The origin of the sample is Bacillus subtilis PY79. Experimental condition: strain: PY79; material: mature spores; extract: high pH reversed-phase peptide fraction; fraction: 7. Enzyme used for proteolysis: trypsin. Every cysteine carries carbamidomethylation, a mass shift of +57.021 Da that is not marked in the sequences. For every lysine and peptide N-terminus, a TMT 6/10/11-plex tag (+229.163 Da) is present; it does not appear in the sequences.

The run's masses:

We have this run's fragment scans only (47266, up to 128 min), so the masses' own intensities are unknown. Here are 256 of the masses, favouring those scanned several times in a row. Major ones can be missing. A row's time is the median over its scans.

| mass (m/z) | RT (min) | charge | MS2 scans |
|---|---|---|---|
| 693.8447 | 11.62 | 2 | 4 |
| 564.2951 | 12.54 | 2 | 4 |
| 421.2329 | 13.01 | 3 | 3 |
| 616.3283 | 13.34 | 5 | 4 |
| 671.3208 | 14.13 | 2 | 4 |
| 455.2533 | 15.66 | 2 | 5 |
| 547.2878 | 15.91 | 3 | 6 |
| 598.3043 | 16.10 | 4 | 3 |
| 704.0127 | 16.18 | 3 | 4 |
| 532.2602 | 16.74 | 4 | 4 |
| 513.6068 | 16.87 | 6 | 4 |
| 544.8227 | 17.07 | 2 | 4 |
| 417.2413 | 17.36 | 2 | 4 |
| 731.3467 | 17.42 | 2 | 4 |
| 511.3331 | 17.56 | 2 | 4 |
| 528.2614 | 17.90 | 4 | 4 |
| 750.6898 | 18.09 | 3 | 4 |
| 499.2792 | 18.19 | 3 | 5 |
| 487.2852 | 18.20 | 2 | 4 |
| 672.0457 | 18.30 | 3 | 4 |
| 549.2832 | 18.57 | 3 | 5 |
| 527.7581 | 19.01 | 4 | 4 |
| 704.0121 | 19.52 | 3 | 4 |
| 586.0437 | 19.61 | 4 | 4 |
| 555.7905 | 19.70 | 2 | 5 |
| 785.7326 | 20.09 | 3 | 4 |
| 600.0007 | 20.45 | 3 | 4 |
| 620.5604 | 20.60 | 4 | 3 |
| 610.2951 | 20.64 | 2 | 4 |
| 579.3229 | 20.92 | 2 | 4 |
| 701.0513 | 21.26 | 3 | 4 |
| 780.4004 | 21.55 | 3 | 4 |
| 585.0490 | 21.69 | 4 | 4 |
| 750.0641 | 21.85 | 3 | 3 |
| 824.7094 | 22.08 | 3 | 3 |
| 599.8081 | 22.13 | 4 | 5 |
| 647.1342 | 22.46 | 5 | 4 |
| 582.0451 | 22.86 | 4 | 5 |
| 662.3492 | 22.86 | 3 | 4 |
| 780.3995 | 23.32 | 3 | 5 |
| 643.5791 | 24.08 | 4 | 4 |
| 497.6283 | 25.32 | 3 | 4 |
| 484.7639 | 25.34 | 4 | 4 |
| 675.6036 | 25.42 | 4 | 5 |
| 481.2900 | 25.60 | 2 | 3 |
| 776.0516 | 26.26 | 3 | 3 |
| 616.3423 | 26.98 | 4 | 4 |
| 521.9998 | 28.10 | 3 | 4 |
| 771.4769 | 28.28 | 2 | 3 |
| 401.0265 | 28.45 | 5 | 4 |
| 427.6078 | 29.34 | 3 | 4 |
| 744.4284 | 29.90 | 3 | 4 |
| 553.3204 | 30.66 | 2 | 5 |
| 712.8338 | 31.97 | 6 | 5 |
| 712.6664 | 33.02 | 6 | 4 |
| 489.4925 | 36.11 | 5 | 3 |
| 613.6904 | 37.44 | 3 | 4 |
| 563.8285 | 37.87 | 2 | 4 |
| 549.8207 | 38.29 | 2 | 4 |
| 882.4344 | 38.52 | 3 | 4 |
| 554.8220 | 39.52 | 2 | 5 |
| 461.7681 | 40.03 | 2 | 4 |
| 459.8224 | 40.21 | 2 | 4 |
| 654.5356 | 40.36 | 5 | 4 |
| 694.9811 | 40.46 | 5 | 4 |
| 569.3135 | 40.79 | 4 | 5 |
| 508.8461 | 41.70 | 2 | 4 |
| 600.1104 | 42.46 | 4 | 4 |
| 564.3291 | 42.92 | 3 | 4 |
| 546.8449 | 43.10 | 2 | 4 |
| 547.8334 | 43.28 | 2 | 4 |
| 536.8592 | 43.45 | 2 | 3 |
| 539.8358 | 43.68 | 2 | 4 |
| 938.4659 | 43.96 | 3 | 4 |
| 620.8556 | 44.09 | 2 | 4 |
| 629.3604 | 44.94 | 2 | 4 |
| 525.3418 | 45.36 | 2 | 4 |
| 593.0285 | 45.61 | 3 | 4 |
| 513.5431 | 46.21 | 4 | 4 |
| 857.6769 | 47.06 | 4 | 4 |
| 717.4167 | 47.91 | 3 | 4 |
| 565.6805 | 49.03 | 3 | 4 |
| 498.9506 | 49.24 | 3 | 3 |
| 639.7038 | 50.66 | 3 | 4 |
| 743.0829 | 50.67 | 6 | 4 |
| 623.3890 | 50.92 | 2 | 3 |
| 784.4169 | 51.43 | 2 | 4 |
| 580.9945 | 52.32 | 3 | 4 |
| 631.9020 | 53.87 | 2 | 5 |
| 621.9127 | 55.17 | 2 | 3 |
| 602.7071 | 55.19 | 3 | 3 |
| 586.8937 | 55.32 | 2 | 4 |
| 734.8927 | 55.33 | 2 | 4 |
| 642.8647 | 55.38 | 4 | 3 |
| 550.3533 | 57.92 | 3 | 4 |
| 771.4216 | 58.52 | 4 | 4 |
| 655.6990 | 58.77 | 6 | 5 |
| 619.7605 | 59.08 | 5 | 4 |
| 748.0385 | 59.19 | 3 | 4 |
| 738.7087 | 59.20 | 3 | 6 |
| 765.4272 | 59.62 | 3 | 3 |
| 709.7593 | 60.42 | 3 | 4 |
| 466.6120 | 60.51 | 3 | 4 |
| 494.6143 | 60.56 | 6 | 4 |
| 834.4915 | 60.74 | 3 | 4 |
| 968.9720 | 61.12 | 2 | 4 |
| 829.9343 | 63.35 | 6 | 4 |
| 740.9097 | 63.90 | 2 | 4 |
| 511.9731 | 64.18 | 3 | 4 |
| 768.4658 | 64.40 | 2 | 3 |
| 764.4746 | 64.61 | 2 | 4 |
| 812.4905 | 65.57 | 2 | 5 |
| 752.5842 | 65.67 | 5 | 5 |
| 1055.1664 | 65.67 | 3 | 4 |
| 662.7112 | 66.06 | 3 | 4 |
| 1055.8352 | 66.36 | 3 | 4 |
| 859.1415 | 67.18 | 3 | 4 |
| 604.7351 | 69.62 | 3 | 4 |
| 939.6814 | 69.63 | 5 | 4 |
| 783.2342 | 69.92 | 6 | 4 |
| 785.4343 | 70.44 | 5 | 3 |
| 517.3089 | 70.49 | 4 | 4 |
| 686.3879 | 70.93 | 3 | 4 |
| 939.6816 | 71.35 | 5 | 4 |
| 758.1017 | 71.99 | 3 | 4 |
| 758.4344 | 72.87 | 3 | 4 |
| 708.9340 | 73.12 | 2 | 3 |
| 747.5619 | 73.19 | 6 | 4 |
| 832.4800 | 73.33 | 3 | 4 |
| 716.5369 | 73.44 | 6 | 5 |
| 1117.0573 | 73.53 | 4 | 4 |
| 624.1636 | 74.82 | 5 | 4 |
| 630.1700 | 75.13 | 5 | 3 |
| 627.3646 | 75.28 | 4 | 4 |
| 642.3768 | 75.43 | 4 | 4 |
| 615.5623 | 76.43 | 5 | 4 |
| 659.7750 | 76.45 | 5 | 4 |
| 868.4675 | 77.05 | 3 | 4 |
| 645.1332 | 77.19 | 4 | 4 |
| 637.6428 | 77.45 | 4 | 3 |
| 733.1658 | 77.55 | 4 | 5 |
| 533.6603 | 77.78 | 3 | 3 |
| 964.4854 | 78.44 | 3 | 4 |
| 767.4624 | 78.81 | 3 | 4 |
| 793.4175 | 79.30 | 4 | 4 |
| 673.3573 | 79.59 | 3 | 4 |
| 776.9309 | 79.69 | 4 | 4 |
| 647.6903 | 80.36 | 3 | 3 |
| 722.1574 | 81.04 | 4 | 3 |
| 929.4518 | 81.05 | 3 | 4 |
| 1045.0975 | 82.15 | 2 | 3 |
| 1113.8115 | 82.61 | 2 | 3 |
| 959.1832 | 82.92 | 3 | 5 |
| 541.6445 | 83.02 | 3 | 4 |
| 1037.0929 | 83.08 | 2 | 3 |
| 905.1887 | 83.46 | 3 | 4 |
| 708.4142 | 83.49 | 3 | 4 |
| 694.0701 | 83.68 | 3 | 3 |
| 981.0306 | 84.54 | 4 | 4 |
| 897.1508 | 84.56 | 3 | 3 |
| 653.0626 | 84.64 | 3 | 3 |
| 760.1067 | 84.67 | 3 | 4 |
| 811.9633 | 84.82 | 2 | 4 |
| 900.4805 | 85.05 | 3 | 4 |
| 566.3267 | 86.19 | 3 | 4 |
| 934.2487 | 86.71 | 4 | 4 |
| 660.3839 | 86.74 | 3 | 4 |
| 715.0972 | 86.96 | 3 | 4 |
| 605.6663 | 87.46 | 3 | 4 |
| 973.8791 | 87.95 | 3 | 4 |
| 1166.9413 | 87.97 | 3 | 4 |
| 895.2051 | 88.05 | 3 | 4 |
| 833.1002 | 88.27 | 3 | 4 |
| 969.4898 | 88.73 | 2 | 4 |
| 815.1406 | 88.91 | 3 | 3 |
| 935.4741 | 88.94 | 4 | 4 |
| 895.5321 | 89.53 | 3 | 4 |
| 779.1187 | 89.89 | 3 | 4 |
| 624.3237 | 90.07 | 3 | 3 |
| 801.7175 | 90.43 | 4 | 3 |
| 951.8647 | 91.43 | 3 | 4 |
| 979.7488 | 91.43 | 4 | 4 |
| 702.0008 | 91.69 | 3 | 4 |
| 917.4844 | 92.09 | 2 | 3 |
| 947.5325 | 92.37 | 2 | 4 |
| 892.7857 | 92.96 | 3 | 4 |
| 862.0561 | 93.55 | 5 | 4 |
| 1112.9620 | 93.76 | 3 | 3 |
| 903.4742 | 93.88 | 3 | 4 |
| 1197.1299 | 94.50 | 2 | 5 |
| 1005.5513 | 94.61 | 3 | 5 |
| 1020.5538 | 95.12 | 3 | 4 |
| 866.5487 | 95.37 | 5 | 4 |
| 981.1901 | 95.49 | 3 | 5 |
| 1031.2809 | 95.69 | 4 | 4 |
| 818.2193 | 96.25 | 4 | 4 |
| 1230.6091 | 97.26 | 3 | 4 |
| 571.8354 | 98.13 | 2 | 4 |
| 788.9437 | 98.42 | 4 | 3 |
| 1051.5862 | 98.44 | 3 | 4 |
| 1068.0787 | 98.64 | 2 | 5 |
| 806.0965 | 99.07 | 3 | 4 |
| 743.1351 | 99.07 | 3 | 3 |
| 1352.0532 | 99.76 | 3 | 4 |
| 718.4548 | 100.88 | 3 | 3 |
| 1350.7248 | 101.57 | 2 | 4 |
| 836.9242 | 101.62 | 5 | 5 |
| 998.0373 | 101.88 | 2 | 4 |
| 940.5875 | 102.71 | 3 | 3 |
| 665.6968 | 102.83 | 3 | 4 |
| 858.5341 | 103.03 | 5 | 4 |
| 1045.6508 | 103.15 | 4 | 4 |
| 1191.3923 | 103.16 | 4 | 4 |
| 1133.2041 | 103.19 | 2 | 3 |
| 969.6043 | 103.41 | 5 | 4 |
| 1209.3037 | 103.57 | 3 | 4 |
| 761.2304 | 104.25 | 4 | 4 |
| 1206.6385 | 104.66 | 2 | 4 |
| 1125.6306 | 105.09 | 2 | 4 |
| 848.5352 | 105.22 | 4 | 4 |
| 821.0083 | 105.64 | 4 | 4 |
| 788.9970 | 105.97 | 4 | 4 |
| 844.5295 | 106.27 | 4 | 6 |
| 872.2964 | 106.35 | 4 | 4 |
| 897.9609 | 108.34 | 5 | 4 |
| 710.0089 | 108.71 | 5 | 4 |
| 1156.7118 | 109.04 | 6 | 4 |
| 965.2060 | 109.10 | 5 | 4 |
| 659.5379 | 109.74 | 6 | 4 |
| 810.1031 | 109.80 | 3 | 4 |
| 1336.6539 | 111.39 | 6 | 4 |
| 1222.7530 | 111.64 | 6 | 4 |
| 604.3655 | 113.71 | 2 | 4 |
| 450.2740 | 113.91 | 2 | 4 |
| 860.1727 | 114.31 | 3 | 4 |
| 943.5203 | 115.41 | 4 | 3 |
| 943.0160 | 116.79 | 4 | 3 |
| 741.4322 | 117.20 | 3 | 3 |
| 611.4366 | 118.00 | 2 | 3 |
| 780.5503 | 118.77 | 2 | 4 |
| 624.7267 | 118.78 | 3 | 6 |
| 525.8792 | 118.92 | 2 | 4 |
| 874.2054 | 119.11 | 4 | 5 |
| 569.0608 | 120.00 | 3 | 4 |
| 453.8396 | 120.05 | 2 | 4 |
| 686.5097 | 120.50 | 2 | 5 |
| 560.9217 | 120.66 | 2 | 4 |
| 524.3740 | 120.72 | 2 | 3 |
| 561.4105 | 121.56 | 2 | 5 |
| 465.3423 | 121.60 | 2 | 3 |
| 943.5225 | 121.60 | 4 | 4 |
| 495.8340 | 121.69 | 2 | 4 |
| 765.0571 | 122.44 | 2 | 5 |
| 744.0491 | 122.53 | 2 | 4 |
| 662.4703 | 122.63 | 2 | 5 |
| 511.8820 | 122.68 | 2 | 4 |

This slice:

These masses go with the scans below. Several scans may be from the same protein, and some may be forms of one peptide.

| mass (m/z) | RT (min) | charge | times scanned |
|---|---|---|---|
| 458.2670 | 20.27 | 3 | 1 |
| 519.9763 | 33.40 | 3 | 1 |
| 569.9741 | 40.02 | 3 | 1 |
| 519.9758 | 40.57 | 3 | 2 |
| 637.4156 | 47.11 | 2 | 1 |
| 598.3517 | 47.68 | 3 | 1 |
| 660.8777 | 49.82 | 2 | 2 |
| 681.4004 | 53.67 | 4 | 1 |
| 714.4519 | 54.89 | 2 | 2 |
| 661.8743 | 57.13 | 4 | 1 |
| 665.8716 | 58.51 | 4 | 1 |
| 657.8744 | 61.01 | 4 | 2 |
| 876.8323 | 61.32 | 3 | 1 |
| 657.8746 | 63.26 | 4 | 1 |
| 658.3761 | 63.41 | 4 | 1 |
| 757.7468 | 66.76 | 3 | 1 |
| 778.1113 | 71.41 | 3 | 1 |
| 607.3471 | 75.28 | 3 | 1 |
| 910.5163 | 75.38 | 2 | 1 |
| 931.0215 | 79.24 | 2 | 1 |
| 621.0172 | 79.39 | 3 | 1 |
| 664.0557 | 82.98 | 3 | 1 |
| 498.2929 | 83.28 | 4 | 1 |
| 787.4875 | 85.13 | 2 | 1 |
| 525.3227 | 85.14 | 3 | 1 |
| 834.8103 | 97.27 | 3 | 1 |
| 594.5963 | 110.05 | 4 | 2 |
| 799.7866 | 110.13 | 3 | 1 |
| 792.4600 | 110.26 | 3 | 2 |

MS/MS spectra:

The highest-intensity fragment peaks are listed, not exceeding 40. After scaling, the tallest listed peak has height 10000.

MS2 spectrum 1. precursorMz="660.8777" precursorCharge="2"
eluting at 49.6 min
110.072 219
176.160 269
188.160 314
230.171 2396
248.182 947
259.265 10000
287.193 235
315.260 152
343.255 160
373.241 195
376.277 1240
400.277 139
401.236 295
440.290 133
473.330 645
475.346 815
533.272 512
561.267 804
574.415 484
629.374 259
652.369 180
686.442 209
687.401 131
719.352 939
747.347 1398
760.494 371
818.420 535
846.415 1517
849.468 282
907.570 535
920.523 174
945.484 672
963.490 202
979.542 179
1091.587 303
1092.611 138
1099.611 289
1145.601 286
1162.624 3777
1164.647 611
Peptide call: GNCWVVK
Certainty: 0.99
From: Spore coat protein G (cotG, P39801)
Marked peaks: y1 (376.277), y2 (475.346), y3 (574.415), y4 (760.494), y5 (920.523), b1 (287.193), b2 (401.236), b3 (561.267), b4 (747.347), b5 (846.415), b6 (945.484), a2 (373.241), a3 (533.272), a4 (719.352), a5 (818.420), prec-NH3++ (652.369), tag ion (230.171)

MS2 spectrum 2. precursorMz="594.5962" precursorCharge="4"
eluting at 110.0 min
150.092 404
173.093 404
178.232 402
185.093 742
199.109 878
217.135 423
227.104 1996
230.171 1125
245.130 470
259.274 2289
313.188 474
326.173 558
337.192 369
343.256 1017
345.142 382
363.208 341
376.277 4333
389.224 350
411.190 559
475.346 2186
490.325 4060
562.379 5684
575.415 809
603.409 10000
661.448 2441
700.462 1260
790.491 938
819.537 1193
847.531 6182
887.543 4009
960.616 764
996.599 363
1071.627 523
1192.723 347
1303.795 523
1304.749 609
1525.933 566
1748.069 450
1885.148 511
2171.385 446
Peptide call: LFIPFITAGDPSPEVSVK
Certainty: 0.99
From: Tryptophan synthase alpha chain (trpA, A3F3G4)
Marked peaks: y1 (376.277), y2 (475.346), y3 (562.379), y4 (661.448), y5 (790.491), y6 (887.543), y8 (1071.627), b1 (343.256), b2 (490.325), b3 (603.409), b4 (700.462), b5 (847.531), b6 (960.616), b10 (1304.749), a3 (575.415), a5 (819.537), int(TA) (173.093), int(PS) (185.093), int(PE-CO) (199.109), int(PF-CO) (217.135), int(PE) (227.104), int(PF) (245.130), int(PEV) (326.173), int(TAGD) (345.142), int(PSPE) (411.190), tag ion (230.171)

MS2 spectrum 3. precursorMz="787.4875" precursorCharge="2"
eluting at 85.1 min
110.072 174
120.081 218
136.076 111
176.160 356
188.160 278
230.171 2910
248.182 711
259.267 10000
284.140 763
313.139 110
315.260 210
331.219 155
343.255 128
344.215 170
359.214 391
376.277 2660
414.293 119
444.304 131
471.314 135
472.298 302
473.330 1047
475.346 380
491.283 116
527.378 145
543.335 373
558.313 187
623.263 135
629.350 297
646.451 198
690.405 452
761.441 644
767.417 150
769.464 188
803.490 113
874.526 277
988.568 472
Peptide call: EIAFAINIPK
Certainty: 0.99
From: Succinate--CoA ligase [ADP-forming] subunit beta (sucC, P80886)
Marked peaks: y1 (376.277), y2 (473.330), b1 (359.214), b2 (472.298), b3 (543.335), b4 (690.405), b5 (761.441), b6 (874.526), b7 (988.568), a1 (331.219), a2 (444.304), immonium F (120.081), tag ion (230.171)

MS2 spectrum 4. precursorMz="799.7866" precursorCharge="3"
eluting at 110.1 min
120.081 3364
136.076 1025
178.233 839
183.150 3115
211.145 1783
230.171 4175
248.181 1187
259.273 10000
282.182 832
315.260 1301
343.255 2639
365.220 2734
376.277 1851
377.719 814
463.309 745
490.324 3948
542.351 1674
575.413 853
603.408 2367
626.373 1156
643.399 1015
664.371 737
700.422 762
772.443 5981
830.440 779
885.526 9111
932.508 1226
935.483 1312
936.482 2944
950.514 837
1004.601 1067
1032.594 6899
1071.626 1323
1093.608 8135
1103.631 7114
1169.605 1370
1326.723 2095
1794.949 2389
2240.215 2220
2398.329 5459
Peptide call: LFIPFITAGDPSPEVSVK with a sodium ion in place of a proton (+21.982 Da) (unlocalised)
Certainty: 0.40
From: Tryptophan synthase alpha chain (trpA, A3F3G4), if the peptide is right
Marked peaks: y1 (376.277), y8 (1071.626), y15 (1794.949), b1 (343.255), b2 (490.324), b3 (603.408), b10 (1326.723), a1 (315.260), a3 (575.413), immonium F (120.081), tag ion (230.171)

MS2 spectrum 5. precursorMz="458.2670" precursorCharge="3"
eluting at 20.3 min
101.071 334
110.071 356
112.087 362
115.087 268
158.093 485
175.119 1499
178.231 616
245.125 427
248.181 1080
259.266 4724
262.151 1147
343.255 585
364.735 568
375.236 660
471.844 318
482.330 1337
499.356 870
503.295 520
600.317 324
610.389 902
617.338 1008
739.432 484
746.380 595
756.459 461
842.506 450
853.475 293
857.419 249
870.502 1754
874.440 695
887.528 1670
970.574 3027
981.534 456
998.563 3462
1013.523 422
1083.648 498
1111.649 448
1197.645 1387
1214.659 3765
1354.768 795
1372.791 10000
Peptide call: LRQENQISR
Certainty: 0.99
From: Sporulation integral membrane protein YlbJ (ylbJ, O34765)
Marked peaks: y1 (175.119), y2 (262.151), y3 (375.236), y4 (503.295), y5 (617.338), y6 (746.380), y7 (874.440), b1 (343.255), b2 (499.356), b4 (756.459), b5 (870.502), b6 (998.563), b7 (1111.649), y1-NH3 (158.093), y2-NH3 (245.125), y5-NH3 (600.317), y7-NH3 (857.419), y8-NH3 (1013.523), b2-NH3 (482.330), b3-NH3 (610.389), b4-NH3 (739.432), b5-NH3 (853.475), b6-NH3 (981.534), a5 (842.506), a7 (1083.648), prec (1372.791), immonium Q (101.071), immonium R-NH3 (112.087)

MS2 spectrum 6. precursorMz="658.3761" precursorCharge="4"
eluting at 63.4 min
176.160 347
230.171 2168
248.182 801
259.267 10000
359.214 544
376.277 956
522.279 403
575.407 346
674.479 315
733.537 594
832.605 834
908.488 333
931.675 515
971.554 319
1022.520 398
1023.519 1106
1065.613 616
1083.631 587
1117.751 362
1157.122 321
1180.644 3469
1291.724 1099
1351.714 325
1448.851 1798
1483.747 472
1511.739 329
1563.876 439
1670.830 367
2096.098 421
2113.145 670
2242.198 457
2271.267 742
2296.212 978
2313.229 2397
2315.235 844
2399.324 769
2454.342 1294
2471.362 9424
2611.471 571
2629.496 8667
Peptide call: EYWKDGNCWVVKK picked at isotope +2
Certainty: 0.99
From: Spore coat protein G (cotG, P39801)
Marked peaks: y1 (376.277), y2 (733.537), y3 (832.605), y4 (931.675), y5 (1117.751), y8 (1448.851), y9 (1563.876), b1 (359.214), b2 (522.279), b4 (1065.613), b5 (1180.644), b7 (1351.714), b8 (1511.739), a8 (1483.747), tag ion (230.171)

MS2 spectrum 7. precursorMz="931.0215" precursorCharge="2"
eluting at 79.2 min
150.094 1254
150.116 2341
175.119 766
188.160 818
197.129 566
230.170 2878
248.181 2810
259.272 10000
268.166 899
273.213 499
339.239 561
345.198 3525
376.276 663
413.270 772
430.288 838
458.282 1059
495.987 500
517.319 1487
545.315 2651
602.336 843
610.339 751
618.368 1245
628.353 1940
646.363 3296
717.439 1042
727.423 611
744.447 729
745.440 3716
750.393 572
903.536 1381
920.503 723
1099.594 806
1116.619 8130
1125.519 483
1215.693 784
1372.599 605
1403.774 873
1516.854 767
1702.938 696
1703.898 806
Peptide call: DLSTVPVAVGFGISNR
Certainty: 0.99
From: Tryptophan synthase alpha chain (trpA, A3F3G4)
Marked peaks: y1 (175.119), y7 (750.393), y9 (920.503), y11 (1116.619), y12 (1215.693), y14 (1403.774), y15 (1516.854), b1 (345.198), b2 (458.282), b3 (545.315), b4 (646.363), b5 (745.440), y11-NH3 (1099.594), b4-H2O (628.353), b5-H2O (727.423), a2 (430.288), a3 (517.319), a4 (618.368), a5 (717.439), int(VP) (197.129), int(PVA) (268.166), tag ion (230.170)

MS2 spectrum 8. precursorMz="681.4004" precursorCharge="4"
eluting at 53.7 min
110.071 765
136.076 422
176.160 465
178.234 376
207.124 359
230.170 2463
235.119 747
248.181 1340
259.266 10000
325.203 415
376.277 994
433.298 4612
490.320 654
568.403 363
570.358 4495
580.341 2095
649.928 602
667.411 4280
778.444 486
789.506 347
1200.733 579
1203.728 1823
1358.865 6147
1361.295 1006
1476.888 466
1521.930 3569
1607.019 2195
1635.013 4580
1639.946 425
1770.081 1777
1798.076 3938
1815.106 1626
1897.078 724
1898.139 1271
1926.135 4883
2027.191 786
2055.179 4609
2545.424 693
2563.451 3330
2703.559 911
Peptide call: KEGLKDYLYQEPHGK picked at isotope +1
Certainty: 0.99
From: Spore coat protein G (cotG, P39801)
Marked peaks: y1 (376.277), y2 (433.298), y3 (570.358), y4 (667.411), b6 (1358.865), b7 (1521.930), b8 (1635.013), b9 (1798.076), b10 (1926.135), b11 (2055.179), y5-H2O (778.444), a8 (1607.019), a9 (1770.081), a10 (1898.139), a11 (2027.191), prec++ (1361.295), int(PH-CO) (207.124), int(PH) (235.119), immonium H (110.071), immonium Y (136.076), tag ion (230.170)

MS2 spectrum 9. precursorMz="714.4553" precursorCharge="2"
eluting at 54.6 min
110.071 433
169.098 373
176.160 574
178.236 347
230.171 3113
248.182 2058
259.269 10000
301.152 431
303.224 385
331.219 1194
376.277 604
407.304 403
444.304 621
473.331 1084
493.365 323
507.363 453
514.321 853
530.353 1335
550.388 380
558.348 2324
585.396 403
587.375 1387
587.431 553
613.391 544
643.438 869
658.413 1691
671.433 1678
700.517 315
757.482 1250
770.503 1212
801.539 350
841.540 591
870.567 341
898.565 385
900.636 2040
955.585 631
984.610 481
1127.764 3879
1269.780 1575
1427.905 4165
Peptide call: TINIVAGGPK
Certainty: 0.99
From: Thiamine pyrophosphokinase (thiN, O34664)
Marked peaks: y1 (376.277), y2 (473.331), y3 (530.353), y4 (587.375), y5 (658.413), y6 (757.482), y7 (870.567), y8 (984.610), b1 (331.219), b2 (444.304), b3 (558.348), b4 (671.433), b5 (770.503), b6 (841.540), b7 (898.565), b8 (955.585), a1 (303.224), a4 (643.438), prec (1427.905), tag ion (230.171)

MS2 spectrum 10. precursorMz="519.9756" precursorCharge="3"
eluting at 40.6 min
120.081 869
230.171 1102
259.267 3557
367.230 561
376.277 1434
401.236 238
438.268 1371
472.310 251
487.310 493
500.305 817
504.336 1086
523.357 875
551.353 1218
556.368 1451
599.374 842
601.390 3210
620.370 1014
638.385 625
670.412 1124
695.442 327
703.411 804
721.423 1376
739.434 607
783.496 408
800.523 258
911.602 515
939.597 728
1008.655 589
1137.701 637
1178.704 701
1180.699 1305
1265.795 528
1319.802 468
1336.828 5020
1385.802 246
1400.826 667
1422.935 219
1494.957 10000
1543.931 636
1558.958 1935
Peptide call: HAISTFAPQK
Certainty: 0.99
From: RNA-binding protein Hfq (hfq, O31796)
Marked peaks: y1 (376.277), y2 (504.336), y3 (601.390), b1 (367.230), b2 (438.268), b3 (551.353), b4 (638.385), b5 (739.434), y2-NH3 (487.310), b4-H2O (620.370), b5-H2O (721.423), a3 (523.357), immonium F (120.081), tag ion (230.171)

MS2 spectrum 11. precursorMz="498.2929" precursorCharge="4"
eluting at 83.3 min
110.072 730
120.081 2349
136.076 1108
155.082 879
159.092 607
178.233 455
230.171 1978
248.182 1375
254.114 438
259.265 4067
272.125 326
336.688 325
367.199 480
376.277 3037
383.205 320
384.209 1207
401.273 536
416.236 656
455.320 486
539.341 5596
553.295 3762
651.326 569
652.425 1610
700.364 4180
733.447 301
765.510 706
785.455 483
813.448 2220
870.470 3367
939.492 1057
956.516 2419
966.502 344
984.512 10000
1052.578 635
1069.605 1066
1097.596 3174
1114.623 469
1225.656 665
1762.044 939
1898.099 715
Peptide call: ADHFLGNIQLLYK
Certainty: 0.99
From: Thiamine pyrophosphokinase (thiN, O34664)
Marked peaks: y1 (376.277), y2 (539.341), y3 (652.425), y4 (765.510), b2 (416.236), b3 (553.295), b4 (700.364), b5 (813.448), b6 (870.470), b7 (984.512), b8 (1097.596), b9 (1225.656), b7-H2O (966.502), a5 (785.455), a7 (956.516), a8 (1069.605), immonium H (110.072), immonium F (120.081), immonium Y (136.076), tag ion (230.171)

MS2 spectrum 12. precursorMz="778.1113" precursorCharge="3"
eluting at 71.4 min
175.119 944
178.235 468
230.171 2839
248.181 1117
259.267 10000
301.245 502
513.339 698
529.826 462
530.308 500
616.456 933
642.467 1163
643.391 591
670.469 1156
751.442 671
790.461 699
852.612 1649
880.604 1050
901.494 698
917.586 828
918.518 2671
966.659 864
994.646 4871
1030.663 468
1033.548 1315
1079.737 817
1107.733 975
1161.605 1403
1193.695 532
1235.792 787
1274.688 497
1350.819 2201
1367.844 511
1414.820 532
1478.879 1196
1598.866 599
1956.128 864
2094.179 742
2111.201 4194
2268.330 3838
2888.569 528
Peptide call: M[Oxidation]KPINIQDQFLNQIR
Certainty: 0.99
From: RNA-binding protein Hfq (hfq, O31796)
Marked peaks: y1 (175.119), y4 (530.308), y5 (643.391), y6 (790.461), y7 (918.518), y8 (1033.548), y9 (1161.605), y10 (1274.688), y13 (1598.866), y14 (1956.128), b5++ (529.826), b8 (1414.820), y7-NH3 (901.494), b2-CH4SO (670.469), b4-CH4SO (880.604), b5-CH4SO (994.646), b6-CH4SO (1107.733), b7-CH4SO (1235.792), b8-CH4SO (1350.819), b9-CH4SO (1478.879), tag ion (230.171)

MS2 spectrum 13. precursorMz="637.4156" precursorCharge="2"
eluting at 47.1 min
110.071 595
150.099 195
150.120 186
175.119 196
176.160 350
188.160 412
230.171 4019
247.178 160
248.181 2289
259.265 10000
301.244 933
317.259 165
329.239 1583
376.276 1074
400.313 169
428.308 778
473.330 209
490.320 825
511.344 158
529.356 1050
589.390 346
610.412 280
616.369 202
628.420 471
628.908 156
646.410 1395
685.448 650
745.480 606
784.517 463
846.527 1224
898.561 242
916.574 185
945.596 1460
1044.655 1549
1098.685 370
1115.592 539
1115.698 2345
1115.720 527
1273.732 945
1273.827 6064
Peptide call: VVTVGVNK
Certainty: 0.99
From: Uncharacterized protease YoaZ (yoaZ, O34947)
Marked peaks: y1 (376.276), y2 (490.320), y3 (589.390), y4 (646.410), y5 (745.480), y6 (846.527), y7 (945.596), b1 (329.239), b2 (428.308), b3 (529.356), b4 (628.420), b5 (685.448), b6 (784.517), b7 (898.561), b3-H2O (511.344), b4-H2O (610.412), a1 (301.244), a2 (400.313), prec-NH3++ (628.908), prec (1273.827), tag ion (230.171)

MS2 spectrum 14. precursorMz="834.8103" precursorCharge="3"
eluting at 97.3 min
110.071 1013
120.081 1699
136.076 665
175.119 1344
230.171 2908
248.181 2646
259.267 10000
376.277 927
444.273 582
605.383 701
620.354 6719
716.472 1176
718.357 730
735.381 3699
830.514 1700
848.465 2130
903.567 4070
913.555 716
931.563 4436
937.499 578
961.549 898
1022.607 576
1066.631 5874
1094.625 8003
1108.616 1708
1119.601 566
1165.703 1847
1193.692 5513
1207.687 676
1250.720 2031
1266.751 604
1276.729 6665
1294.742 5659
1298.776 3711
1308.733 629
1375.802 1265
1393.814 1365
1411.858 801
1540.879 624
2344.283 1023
Peptide call: KENTYVTVFLLN[Deamidated]GFQLR picked at isotope +1
Certainty: 0.90
From: RNA-binding protein Hfq (hfq, O31796)
Marked peaks: y1 (175.119), y5 (620.354), y6 (735.381), y7 (848.465), y8 (961.549), y9 (1108.616), y10 (1207.687), y11 (1308.733), b2 (716.472), b3 (830.514), b4 (931.563), b5 (1094.625), b6 (1193.692), b7 (1294.742), b8 (1393.814), b9 (1540.879), y6-NH3 (718.357), b4-H2O (913.555), b7-H2O (1276.729), b8-H2O (1375.802), a4 (903.567), a5 (1066.631), a6 (1165.703), a7 (1266.751), immonium F (120.081), immonium Y (136.076), tag ion (230.171)

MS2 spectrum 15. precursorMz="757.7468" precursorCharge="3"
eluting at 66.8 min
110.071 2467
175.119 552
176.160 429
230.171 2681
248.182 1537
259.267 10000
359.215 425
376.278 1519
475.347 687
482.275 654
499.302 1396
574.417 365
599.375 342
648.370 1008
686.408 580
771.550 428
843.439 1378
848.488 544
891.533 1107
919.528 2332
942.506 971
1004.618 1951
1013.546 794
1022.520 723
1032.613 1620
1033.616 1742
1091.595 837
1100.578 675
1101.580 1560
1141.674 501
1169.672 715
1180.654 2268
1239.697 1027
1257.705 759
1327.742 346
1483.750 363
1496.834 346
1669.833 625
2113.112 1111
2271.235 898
Against scan 1, the neutral mass is about 950.48 Da heavier. Shared peaks include scan 1's y1, y2 and y3.
Peptide call: EYWKDGNCWVVK
Certainty: 0.90
From: Spore coat protein G (cotG, P39801)
Marked peaks: y1 (376.278), y2 (475.347), y3 (574.417), y7 (1091.595), b1 (359.215), b5 (1180.654), prec (2271.235), tag ion (230.171)
Likely also present: RFDLSALHSAVSAGEPLNR/3 at m/z 757.08, with y1 (175.119), y4 (499.302), b3 (648.370), y8 (843.439), b5 (848.488), b6 (919.528), y9 (942.506), y10 (1013.546), b7 (1032.613), y11 (1100.578), b8 (1169.672), b10 (1327.742)

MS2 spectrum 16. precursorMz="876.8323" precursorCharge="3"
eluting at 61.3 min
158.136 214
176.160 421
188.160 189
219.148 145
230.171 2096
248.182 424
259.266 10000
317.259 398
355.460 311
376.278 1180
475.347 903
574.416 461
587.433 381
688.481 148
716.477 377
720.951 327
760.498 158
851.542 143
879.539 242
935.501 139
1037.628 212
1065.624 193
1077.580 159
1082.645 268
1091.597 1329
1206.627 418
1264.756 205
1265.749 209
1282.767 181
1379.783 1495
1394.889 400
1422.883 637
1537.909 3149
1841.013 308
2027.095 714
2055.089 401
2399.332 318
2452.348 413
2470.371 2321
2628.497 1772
Compared with scan 15, this peptide measures about 357.26 Da heavier. The peaks in common include that scan's y1, y2, y3 and y7. Shifted by that mass: that scan's b1 to 716.477 (b2 here), b5 to 1537.909 (b6 here).
Peptide call: KEYWKDGNCWVVK
Certainty: 0.99
From: Spore coat protein G (cotG, P39801)
Marked peaks: y1 (376.278), y2 (475.347), y3 (574.416), y4 (760.498), y7 (1091.597), y8 (1206.627), b1 (587.433), b2 (716.477), b3 (879.539), b4 (1065.624), b5 (1422.883), b6 (1537.909), b10 (2055.089), b11++ (1077.580), a2 (688.481), a3 (851.542), a4 (1037.628), a5 (1394.889), a10 (2027.095), prec (2628.497), tag ion (230.171)

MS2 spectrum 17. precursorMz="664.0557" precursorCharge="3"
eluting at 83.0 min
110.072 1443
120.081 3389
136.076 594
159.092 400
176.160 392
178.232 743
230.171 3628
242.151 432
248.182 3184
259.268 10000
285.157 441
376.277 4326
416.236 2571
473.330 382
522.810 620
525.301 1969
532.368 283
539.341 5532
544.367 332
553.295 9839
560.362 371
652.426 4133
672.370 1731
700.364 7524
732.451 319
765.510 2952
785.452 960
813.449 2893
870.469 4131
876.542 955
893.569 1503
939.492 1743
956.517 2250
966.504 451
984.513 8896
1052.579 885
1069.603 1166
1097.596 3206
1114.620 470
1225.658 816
The same neutral mass as scan 11, at another charge and at about the same time. Shared peaks include that scan's b6, b7, b8, b9, y1, y2, y3 and y4.
Peptide call: ADHFLGNIQLLYK
Certainty: 0.99
From: Thiamine pyrophosphokinase (thiN, O34664)
Marked peaks: y1 (376.277), y2 (539.341), y3 (652.426), y4 (765.510), y5 (893.569), b2 (416.236), b3 (553.295), b4 (700.364), b5 (813.449), b6 (870.469), b7 (984.513), b8 (1097.596), b9 (1225.658), y5-NH3 (876.542), b7-H2O (966.504), a3 (525.301), a4 (672.370), a5 (785.452), a7 (956.517), a8 (1069.603), int(IQ) (242.151), int(LGN) (285.157), immonium H (110.072), immonium F (120.081), immonium Y (136.076), tag ion (230.171)

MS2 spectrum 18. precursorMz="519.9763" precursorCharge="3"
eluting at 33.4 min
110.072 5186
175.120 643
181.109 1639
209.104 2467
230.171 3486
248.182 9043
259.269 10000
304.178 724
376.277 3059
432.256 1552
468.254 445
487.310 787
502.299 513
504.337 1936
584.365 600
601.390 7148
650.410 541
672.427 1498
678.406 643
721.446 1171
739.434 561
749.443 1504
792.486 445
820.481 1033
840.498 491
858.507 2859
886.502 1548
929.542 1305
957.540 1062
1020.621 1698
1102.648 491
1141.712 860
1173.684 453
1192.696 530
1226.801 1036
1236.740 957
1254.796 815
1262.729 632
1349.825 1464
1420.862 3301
Same precursor as scan 10, but 7 min earlier. Recurring here: scan 10's b5, y1, y2 and y3.
Peptide call: HAISTFAPQK
Certainty: 0.99
From: RNA-binding protein Hfq (hfq, O31796)
Marked peaks: y1 (376.277), y2 (504.337), y3 (601.390), y4 (672.427), b5 (739.434), b6 (886.502), b7 (957.540), y2-NH3 (487.310), y3-NH3 (584.365), y8-H2O (1102.648), y9-H2O (1173.684), a6 (858.507), a7 (929.542), immonium H (110.072), tag ion (230.171)

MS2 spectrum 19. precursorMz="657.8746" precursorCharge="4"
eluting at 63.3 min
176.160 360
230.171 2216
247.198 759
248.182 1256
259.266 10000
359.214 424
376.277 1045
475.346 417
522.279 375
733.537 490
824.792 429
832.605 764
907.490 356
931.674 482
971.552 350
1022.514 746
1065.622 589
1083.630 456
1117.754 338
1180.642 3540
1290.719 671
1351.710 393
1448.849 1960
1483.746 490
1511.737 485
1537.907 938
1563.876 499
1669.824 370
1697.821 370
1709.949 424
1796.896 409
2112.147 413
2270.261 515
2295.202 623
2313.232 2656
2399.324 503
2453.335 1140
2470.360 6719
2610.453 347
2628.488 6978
Against scan 15, the neutral mass is about 357.25 Da heavier. The peaks in common include that scan's b1, b5 and y1. Shifted by that mass: scan 15's y2 to 832.605 (y3 here), y3 to 931.674 (y4 here), y7 to 1448.849 (y8 here).
Peptide call: EYWKDGNCWVVKK
Certainty: 0.99
From: Spore coat protein G (cotG, P39801)
Marked peaks: y1 (376.277), y2 (733.537), y3 (832.605), y4 (931.674), y5 (1117.754), y8 (1448.849), y9 (1563.876), b1 (359.214), b2 (522.279), b4 (1065.622), b5 (1180.642), b7 (1351.710), b8 (1511.737), b9 (1697.821), b10 (1796.896), a8 (1483.746), a9 (1669.824), prec (2628.488), tag ion (230.171)

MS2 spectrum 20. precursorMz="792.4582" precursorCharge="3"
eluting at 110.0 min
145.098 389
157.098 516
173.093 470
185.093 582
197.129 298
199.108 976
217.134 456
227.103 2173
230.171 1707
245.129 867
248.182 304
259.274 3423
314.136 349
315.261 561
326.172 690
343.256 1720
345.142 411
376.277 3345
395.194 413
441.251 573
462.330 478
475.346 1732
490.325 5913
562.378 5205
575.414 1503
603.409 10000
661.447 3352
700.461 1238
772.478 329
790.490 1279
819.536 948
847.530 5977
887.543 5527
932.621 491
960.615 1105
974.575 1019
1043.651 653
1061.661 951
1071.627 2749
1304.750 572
The same neutral mass as scan 2, in a different charge state and at about the same time. Shared peaks include scan 2's b10, y1, y2, y3, y4, y5, y6 and y8.
Peptide call: LFIPFITAGDPSPEVSVK
Certainty: 0.99
From: Tryptophan synthase alpha chain (trpA, A3F3G4)
Marked peaks: y1 (376.277), y2 (475.346), y3 (562.378), y4 (661.447), y5 (790.490), y6 (887.543), y7 (974.575), y8 (1071.627), b1 (343.256), b2 (490.325), b3 (603.409), b4 (700.461), b5 (847.530), b6 (960.615), b7 (1061.661), b10 (1304.750), y5-H2O (772.478), b7-H2O (1043.651), a1 (315.261), a2 (462.330), a3 (575.414), a5 (819.536), a6 (932.621), int(TA-CO) (145.098), int(PS-CO) (157.098), int(TA) (173.093), int(PS) (185.093), int(PE-CO) (199.108), int(PF-CO) (217.134), int(PE) (227.103), int(PF) (245.129), int(SPE) (314.136), int(PEV) (326.172), int(TAGD) (345.142), tag ion (230.171)

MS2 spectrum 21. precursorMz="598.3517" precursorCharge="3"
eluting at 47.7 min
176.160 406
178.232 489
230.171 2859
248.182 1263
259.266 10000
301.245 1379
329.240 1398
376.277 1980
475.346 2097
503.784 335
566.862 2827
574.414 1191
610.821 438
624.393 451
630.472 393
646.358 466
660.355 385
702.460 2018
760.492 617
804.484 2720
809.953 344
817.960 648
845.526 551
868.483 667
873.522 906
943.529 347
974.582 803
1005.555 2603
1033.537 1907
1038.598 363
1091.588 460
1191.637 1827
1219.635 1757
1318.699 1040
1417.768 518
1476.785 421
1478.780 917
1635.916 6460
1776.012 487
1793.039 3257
Relative to scan 1, the neutral mass is about 472.29 Da heavier. The peaks in common include scan 1's y1, y2, y3 and y4. Shifted by that mass: that scan's b2 to 873.522 (b4 here), b4 to 1219.635 (b6 here), b5 to 1318.699 (b7 here), b6 to 1417.768 (b8 here).
Peptide call: KDGNCWVVK
Certainty: 0.99
From: Spore coat protein G (cotG, P39801)
Marked peaks: y1 (376.277), y2 (475.346), y3 (574.414), y4 (760.492), y7 (1091.588), b2 (702.460), b4 (873.522), b6 (1219.635), b7 (1318.699), b8 (1417.768), a4 (845.526), a6 (1191.637), prec (1793.039), tag ion (230.171)

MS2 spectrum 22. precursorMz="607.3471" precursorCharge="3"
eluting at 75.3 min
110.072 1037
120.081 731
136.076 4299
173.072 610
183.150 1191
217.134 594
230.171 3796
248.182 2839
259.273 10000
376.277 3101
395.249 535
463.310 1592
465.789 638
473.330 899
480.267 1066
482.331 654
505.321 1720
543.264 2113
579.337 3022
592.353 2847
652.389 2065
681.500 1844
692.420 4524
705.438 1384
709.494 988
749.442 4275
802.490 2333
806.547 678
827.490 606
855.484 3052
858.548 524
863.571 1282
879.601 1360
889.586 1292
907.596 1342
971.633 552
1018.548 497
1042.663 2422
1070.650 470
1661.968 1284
Peptide call: SYVLYYPIESK
Certainty: 0.99
From: UPF0473 protein YrzB (yrzB, O34828)
Marked peaks: y1 (376.277), y2 (463.310), y3 (592.353), y4 (705.438), y5 (802.490), b2 (480.267), b3 (579.337), b4 (692.420), b5 (855.484), b6 (1018.548), a5 (827.490), immonium Y (136.076), tag ion (230.171)
Likely also present: RIPLPTYPFEK/3 at m/z 607.03, with y2 (505.321), y3 (652.389), b4 (709.494), y4 (749.442), b5 (806.547), b6 (907.596)

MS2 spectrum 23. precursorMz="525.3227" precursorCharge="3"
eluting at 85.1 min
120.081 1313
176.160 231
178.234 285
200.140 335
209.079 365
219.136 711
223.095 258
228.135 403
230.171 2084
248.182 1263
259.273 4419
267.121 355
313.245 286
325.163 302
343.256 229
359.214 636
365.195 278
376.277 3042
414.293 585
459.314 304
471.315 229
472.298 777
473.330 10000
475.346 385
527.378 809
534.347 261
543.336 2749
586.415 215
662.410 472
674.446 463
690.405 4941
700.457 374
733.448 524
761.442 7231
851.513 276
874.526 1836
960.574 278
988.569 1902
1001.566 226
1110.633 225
The same neutral mass as scan 3, in a different charge state and at about the same time. Recurring here: scan 3's b2, b3, b4, b5, b6, b7, y1 and y2.
Peptide call: EIAFAINIPK
Certainty: 0.90
From: Succinate--CoA ligase [ADP-forming] subunit beta (sucC, P80886)
Marked peaks: y1 (376.277), y2 (473.330), y3 (586.415), y4 (700.457), b1 (359.214), b2 (472.298), b3 (543.336), b4 (690.405), b5 (761.442), b6 (874.526), b7 (988.569), a4 (662.410), a5 (733.448), a7 (960.574), int(IN-CO) (200.140), int(IN) (228.135), immonium F (120.081), tag ion (230.171)

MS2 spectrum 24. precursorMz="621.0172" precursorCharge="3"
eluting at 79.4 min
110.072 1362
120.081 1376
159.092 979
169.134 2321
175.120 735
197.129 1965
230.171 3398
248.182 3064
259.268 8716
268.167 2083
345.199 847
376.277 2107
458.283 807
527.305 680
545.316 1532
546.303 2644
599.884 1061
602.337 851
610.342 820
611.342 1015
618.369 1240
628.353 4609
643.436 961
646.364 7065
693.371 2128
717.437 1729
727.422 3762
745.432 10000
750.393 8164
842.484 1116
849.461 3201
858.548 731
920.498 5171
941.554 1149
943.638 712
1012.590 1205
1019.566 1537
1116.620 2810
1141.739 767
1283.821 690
Same neutral mass as scan 7, at another charge and at about the same time. The peaks in common include that scan's b2, b3, b4, b5, y1, y7, y9 and y11.
Peptide call: DLSTVPVAVGFGISNR
Certainty: 0.99
From: Tryptophan synthase alpha chain (trpA, A3F3G4)
Marked peaks: y1 (175.120), y5 (546.303), y6 (693.371), y7 (750.393), y8 (849.461), y9 (920.498), y10 (1019.566), y11 (1116.620), b1 (345.199), b2 (458.283), b3 (545.316), b4 (646.364), b5 (745.432), b6 (842.484), b7 (941.554), b8 (1012.590), b3-H2O (527.305), b4-H2O (628.353), b5-H2O (727.422), a4 (618.369), a5 (717.437), int(VP-CO) (169.134), int(VP) (197.129), int(PVA) (268.167), immonium F (120.081), tag ion (230.171)

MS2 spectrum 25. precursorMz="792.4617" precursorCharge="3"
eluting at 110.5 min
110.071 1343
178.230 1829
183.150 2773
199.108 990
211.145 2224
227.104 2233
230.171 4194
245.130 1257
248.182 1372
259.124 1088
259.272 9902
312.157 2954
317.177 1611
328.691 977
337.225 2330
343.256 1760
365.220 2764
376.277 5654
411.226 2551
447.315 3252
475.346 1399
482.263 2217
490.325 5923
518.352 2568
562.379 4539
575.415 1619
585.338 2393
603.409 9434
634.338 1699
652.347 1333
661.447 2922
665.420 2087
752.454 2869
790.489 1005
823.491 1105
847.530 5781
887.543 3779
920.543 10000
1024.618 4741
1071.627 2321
Same neutral mass as scan 2, in a different charge state and at about the same time. Shared peaks include scan 2's b5, y1, y2, y3, y4, y5, y6 and y8.
Peptide call: LFIPFITAGDPSPEVSVK
Certainty: 0.99
From: Tryptophan synthase alpha chain (trpA, A3F3G4)
Marked peaks: y1 (376.277), y2 (475.346), y3 (562.379), y4 (661.447), y5 (790.489), y6 (887.543), y8 (1071.627), b1 (343.256), b2 (490.325), b3 (603.409), b5 (847.530), a3 (575.415), tag ion (230.171)

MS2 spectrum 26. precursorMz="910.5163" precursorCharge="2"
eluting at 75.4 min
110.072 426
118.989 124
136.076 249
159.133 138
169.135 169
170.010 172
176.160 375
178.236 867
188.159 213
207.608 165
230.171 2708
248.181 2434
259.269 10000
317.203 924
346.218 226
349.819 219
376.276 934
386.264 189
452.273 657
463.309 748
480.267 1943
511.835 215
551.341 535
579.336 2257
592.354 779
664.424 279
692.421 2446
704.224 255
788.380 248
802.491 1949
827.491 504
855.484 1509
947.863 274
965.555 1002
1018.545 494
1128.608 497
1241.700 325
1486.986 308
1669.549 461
Same neutral mass as scan 22, at another charge and at about the same time. Shared peaks include that scan's b3, b4, b5, b6, y1, y2, y3 and y5.
Peptide call: SYVLYYPIESK
Certainty: 0.99
From: UPF0473 protein YrzB (yrzB, O34828)
Marked peaks: y1 (376.276), y2 (463.309), y3 (592.354), y5 (802.491), y6 (965.555), y7 (1128.608), y8 (1241.700), b1 (317.203), b2 (480.267), b3 (579.336), b4 (692.421), b5 (855.484), b6 (1018.545), a2 (452.273), a3 (551.341), a4 (664.424), a5 (827.491), immonium Y (136.076), tag ion (230.171)

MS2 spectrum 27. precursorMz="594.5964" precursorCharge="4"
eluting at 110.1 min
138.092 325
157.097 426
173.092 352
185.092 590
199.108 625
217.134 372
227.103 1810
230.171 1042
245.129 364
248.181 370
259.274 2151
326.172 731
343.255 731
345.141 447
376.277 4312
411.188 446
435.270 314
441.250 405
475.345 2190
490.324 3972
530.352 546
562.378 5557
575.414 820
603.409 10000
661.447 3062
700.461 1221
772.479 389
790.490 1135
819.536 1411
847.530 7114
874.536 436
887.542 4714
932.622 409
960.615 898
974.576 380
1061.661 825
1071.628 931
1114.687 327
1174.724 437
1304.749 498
The same precursor as scan 2 and at about the same time. Recurring here: that scan's b10, y1, y2, y3, y4, y5, y6 and y8.
Peptide call: LFIPFITAGDPSPEVSVK
Certainty: 0.99
From: Tryptophan synthase alpha chain (trpA, A3F3G4)
Marked peaks: y1 (376.277), y2 (475.345), y3 (562.378), y4 (661.447), y5 (790.490), y6 (887.542), y7 (974.576), y8 (1071.628), b1 (343.255), b2 (490.324), b3 (603.409), b4 (700.461), b5 (847.530), b6 (960.615), b7 (1061.661), b10 (1304.749), y5-H2O (772.479), y6-H2O++ (435.270), b8-H2O (1114.687), a3 (575.414), a5 (819.536), a6 (932.622), int(PS-CO) (157.097), int(TA) (173.092), int(PS) (185.092), int(PE-CO) (199.108), int(PF-CO) (217.134), int(PE) (227.103), int(PF) (245.129), int(PEV) (326.172), int(TAGD) (345.141), int(PSPE) (411.188), tag ion (230.171)

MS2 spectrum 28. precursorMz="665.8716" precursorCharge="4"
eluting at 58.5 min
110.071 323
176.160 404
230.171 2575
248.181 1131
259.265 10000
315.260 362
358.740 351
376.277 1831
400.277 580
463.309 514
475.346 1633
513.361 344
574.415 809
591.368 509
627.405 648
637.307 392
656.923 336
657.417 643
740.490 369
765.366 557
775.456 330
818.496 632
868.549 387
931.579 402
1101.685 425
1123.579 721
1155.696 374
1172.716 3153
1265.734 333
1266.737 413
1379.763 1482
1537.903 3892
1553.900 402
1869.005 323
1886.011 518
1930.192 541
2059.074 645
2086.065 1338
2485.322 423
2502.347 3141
Against scan 16, the neutral mass is about 31.98 Da heavier. Shared peaks include scan 16's b6, y1, y2 and y3. Shifted by that mass: that scan's y7 to 1123.579.
Peptide call: KEYWKDGNCW[Dioxidation]VVK
Certainty: 0.90
From: Spore coat protein G (cotG, P39801)
Marked peaks: y1 (376.277), y2 (475.346), y3 (574.415), y7 (1123.579), b2++ (358.740), b6 (1537.903), b9 (1869.005), y4-NH3 (775.456), tag ion (230.171)

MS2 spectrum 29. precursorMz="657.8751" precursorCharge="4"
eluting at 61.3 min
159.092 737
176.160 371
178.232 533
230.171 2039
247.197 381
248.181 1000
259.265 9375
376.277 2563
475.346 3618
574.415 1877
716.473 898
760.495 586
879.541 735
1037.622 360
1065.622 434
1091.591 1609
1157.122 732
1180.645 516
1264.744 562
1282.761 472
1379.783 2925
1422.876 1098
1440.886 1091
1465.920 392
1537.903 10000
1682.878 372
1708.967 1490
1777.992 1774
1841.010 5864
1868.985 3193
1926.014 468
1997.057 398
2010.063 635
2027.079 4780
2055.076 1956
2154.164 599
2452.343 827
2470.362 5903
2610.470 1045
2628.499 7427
The same neutral mass as scan 16, in a different charge state and at about the same time. Shared peaks include scan 16's b5, b6, b10, y1, y2, y3, y4 and y7.
Peptide call: KEYWKDGNCWVVK
Certainty: 0.99
From: Spore coat protein G (cotG, P39801)
Marked peaks: y1 (376.277), y2 (475.346), y3 (574.415), y4 (760.495), y7 (1091.591), b2 (716.473), b3 (879.541), b4 (1065.622), b5 (1422.876), b6 (1537.903), b8 (1708.967), b9 (1868.985), b10 (2055.076), b11 (2154.164), a4 (1037.622), a9 (1841.010), a10 (2027.079), prec (2628.499), immonium W (159.092), tag ion (230.171)

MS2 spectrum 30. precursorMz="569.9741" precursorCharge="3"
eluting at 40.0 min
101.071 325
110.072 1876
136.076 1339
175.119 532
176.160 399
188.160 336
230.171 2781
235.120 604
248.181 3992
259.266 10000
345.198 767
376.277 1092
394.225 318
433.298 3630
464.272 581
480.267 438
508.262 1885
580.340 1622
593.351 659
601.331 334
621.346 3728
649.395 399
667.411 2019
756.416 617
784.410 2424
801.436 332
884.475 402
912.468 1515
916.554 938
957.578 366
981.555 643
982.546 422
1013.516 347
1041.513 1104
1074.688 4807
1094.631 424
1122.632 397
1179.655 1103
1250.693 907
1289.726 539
Peptide call: DYLYQEPHGK
Certainty: 0.99
From: Spore coat protein G (cotG, P39801)
Marked peaks: y1 (376.277), y2 (433.298), y4 (667.411), b1 (345.198), b2 (508.262), b3 (621.346), b4 (784.410), b5 (912.468), b6 (1041.513), a2 (480.267), a3 (593.351), a4 (756.416), a5 (884.475), a6 (1013.516), immonium Q (101.071), immonium H (110.072), immonium Y (136.076), tag ion (230.171)

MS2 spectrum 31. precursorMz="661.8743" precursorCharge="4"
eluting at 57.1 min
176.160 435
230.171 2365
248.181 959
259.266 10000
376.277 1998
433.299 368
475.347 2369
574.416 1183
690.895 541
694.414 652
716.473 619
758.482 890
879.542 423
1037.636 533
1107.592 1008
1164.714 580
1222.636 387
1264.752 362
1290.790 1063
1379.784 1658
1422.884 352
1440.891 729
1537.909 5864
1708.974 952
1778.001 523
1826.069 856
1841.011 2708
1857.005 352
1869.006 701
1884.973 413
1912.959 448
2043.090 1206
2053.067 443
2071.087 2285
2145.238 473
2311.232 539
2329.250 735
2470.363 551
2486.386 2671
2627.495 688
Relative to scan 16, the neutral mass is about 15.99 Da heavier. Recurring here: scan 16's b2, b3, b5, b6, y1, y2 and y3. Shifted by that mass: scan 16's b10 to 2071.087, y7 to 1107.592.
Peptide call: KEYWKDGNCW[Oxidation]VVK
Certainty: 0.90
From: Spore coat protein G (cotG, P39801)
Marked peaks: y1 (376.277), y2 (475.347), y3 (574.416), y7 (1107.592), b2 (716.473), b3 (879.542), b5 (1422.884), b6 (1537.909), b8 (1708.974), b9 (1869.006), b10 (2071.087), y4-H2O (758.482), b10-H2O (2053.067), a9 (1841.011), a10 (2043.090), tag ion (230.171)

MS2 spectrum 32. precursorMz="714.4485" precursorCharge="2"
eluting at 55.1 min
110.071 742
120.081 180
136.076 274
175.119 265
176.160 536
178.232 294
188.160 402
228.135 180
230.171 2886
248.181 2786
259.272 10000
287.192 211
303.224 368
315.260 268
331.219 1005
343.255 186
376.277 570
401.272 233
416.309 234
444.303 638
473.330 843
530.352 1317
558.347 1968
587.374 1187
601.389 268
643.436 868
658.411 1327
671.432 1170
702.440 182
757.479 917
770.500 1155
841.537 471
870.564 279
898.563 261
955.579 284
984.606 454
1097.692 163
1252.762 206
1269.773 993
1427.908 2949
The same precursor as scan 9. Shared peaks include scan 9's y1, y2, y3, y4, y5, y6, y7 and y8.
Peptide call: TINIVAGGPK
Certainty: 0.90
From: Thiamine pyrophosphokinase (thiN, O34664)
Marked peaks: y1 (376.277), y2 (473.330), y3 (530.352), y4 (587.374), y5 (658.411), y6 (757.479), y7 (870.564), y8 (984.606), y9 (1097.692), b1 (331.219), b2 (444.303), b3 (558.347), b4 (671.432), b5 (770.500), b6 (841.537), b7 (898.563), b8 (955.579), a1 (303.224), a2 (416.309), a4 (643.436), prec (1427.908), int(VAG) (228.135), tag ion (230.171)

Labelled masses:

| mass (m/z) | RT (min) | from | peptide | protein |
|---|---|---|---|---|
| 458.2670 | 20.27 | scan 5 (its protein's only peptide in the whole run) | LRQENQISR | ylbJ (rests on one peptide) |
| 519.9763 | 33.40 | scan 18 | HAISTFAPQK | hfq |
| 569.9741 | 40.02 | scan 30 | DYLYQEPHGK | cotG |
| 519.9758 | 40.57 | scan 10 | HAISTFAPQK | hfq |
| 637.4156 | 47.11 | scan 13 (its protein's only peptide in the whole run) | VVTVGVNK | yoaZ (rests on one peptide) |
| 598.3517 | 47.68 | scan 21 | KDGNCWVVK | cotG |
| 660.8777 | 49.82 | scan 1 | GNCWVVK | cotG |
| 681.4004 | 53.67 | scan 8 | KEGLKDYLYQEPHGK picked at isotope +1 | cotG |
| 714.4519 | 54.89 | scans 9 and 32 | TINIVAGGPK | thiN |
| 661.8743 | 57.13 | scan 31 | KEYWKDGNCW[Oxidation]VVK | cotG |
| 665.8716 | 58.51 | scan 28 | KEYWKDGNCW[Dioxidation]VVK | cotG |
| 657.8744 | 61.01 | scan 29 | KEYWKDGNCWVVK | cotG |
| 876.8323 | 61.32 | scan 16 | KEYWKDGNCWVVK | cotG |
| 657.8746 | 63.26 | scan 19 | EYWKDGNCWVVKK | cotG |
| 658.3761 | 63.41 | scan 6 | EYWKDGNCWVVKK picked at isotope +2 | cotG |
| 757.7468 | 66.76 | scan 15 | EYWKDGNCWVVK | cotG |
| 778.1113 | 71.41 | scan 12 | M[Oxidation]KPINIQDQFLNQIR | hfq |
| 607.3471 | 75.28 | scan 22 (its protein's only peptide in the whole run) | SYVLYYPIESK | yrzB (rests on one peptide) |
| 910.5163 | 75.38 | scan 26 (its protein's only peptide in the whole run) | SYVLYYPIESK | yrzB (rests on one peptide) |
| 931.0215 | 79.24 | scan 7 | DLSTVPVAVGFGISNR | trpA |
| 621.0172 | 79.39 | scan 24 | DLSTVPVAVGFGISNR | trpA |
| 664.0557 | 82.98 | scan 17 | ADHFLGNIQLLYK | thiN |
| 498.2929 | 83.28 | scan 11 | ADHFLGNIQLLYK | thiN |
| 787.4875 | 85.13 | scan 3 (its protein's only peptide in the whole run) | EIAFAINIPK | sucC (rests on one peptide) |
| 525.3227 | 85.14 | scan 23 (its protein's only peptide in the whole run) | EIAFAINIPK | sucC (rests on one peptide) |
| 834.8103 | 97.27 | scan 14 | KENTYVTVFLLN[Deamidated]GFQLR picked at isotope +1 | hfq |
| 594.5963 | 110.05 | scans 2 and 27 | LFIPFITAGDPSPEVSVK | trpA |
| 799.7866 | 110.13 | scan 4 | LFIPFITAGDPSPEVSVK with a sodium ion in place of a proton (+21.982 Da) (unlocalised) (only a guess) | trpA, if the peptide is right |
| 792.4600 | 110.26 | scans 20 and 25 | LFIPFITAGDPSPEVSVK | trpA |

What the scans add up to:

- Scans 1, 6, 8, 15, 16, 19, 21, 28, 29, 30 and 31: 7 peptides of Spore coat protein G (cotG, P39801). These scans cover residues 18-32 and 179-192 of its 195 residues.
- Scans 2, 7, 20, 24, 25 and 27: 2 peptides of Tryptophan synthase alpha chain (trpA, A3F3G4). These scans cover residues 12-29 and 195-210 of its 267 residues. Scan 4 may belong here too.
- Scans 9, 11, 17 and 32: 2 peptides of Thiamine pyrophosphokinase (thiN, O34664). These scans cover residues 3-12 and 107-119 of its 214 residues.
- Scans 10, 12, 14 and 18: 3 peptides of RNA-binding protein Hfq (hfq, O31796). These scans cover residues 1-32 and 57-66 of its 73 residues.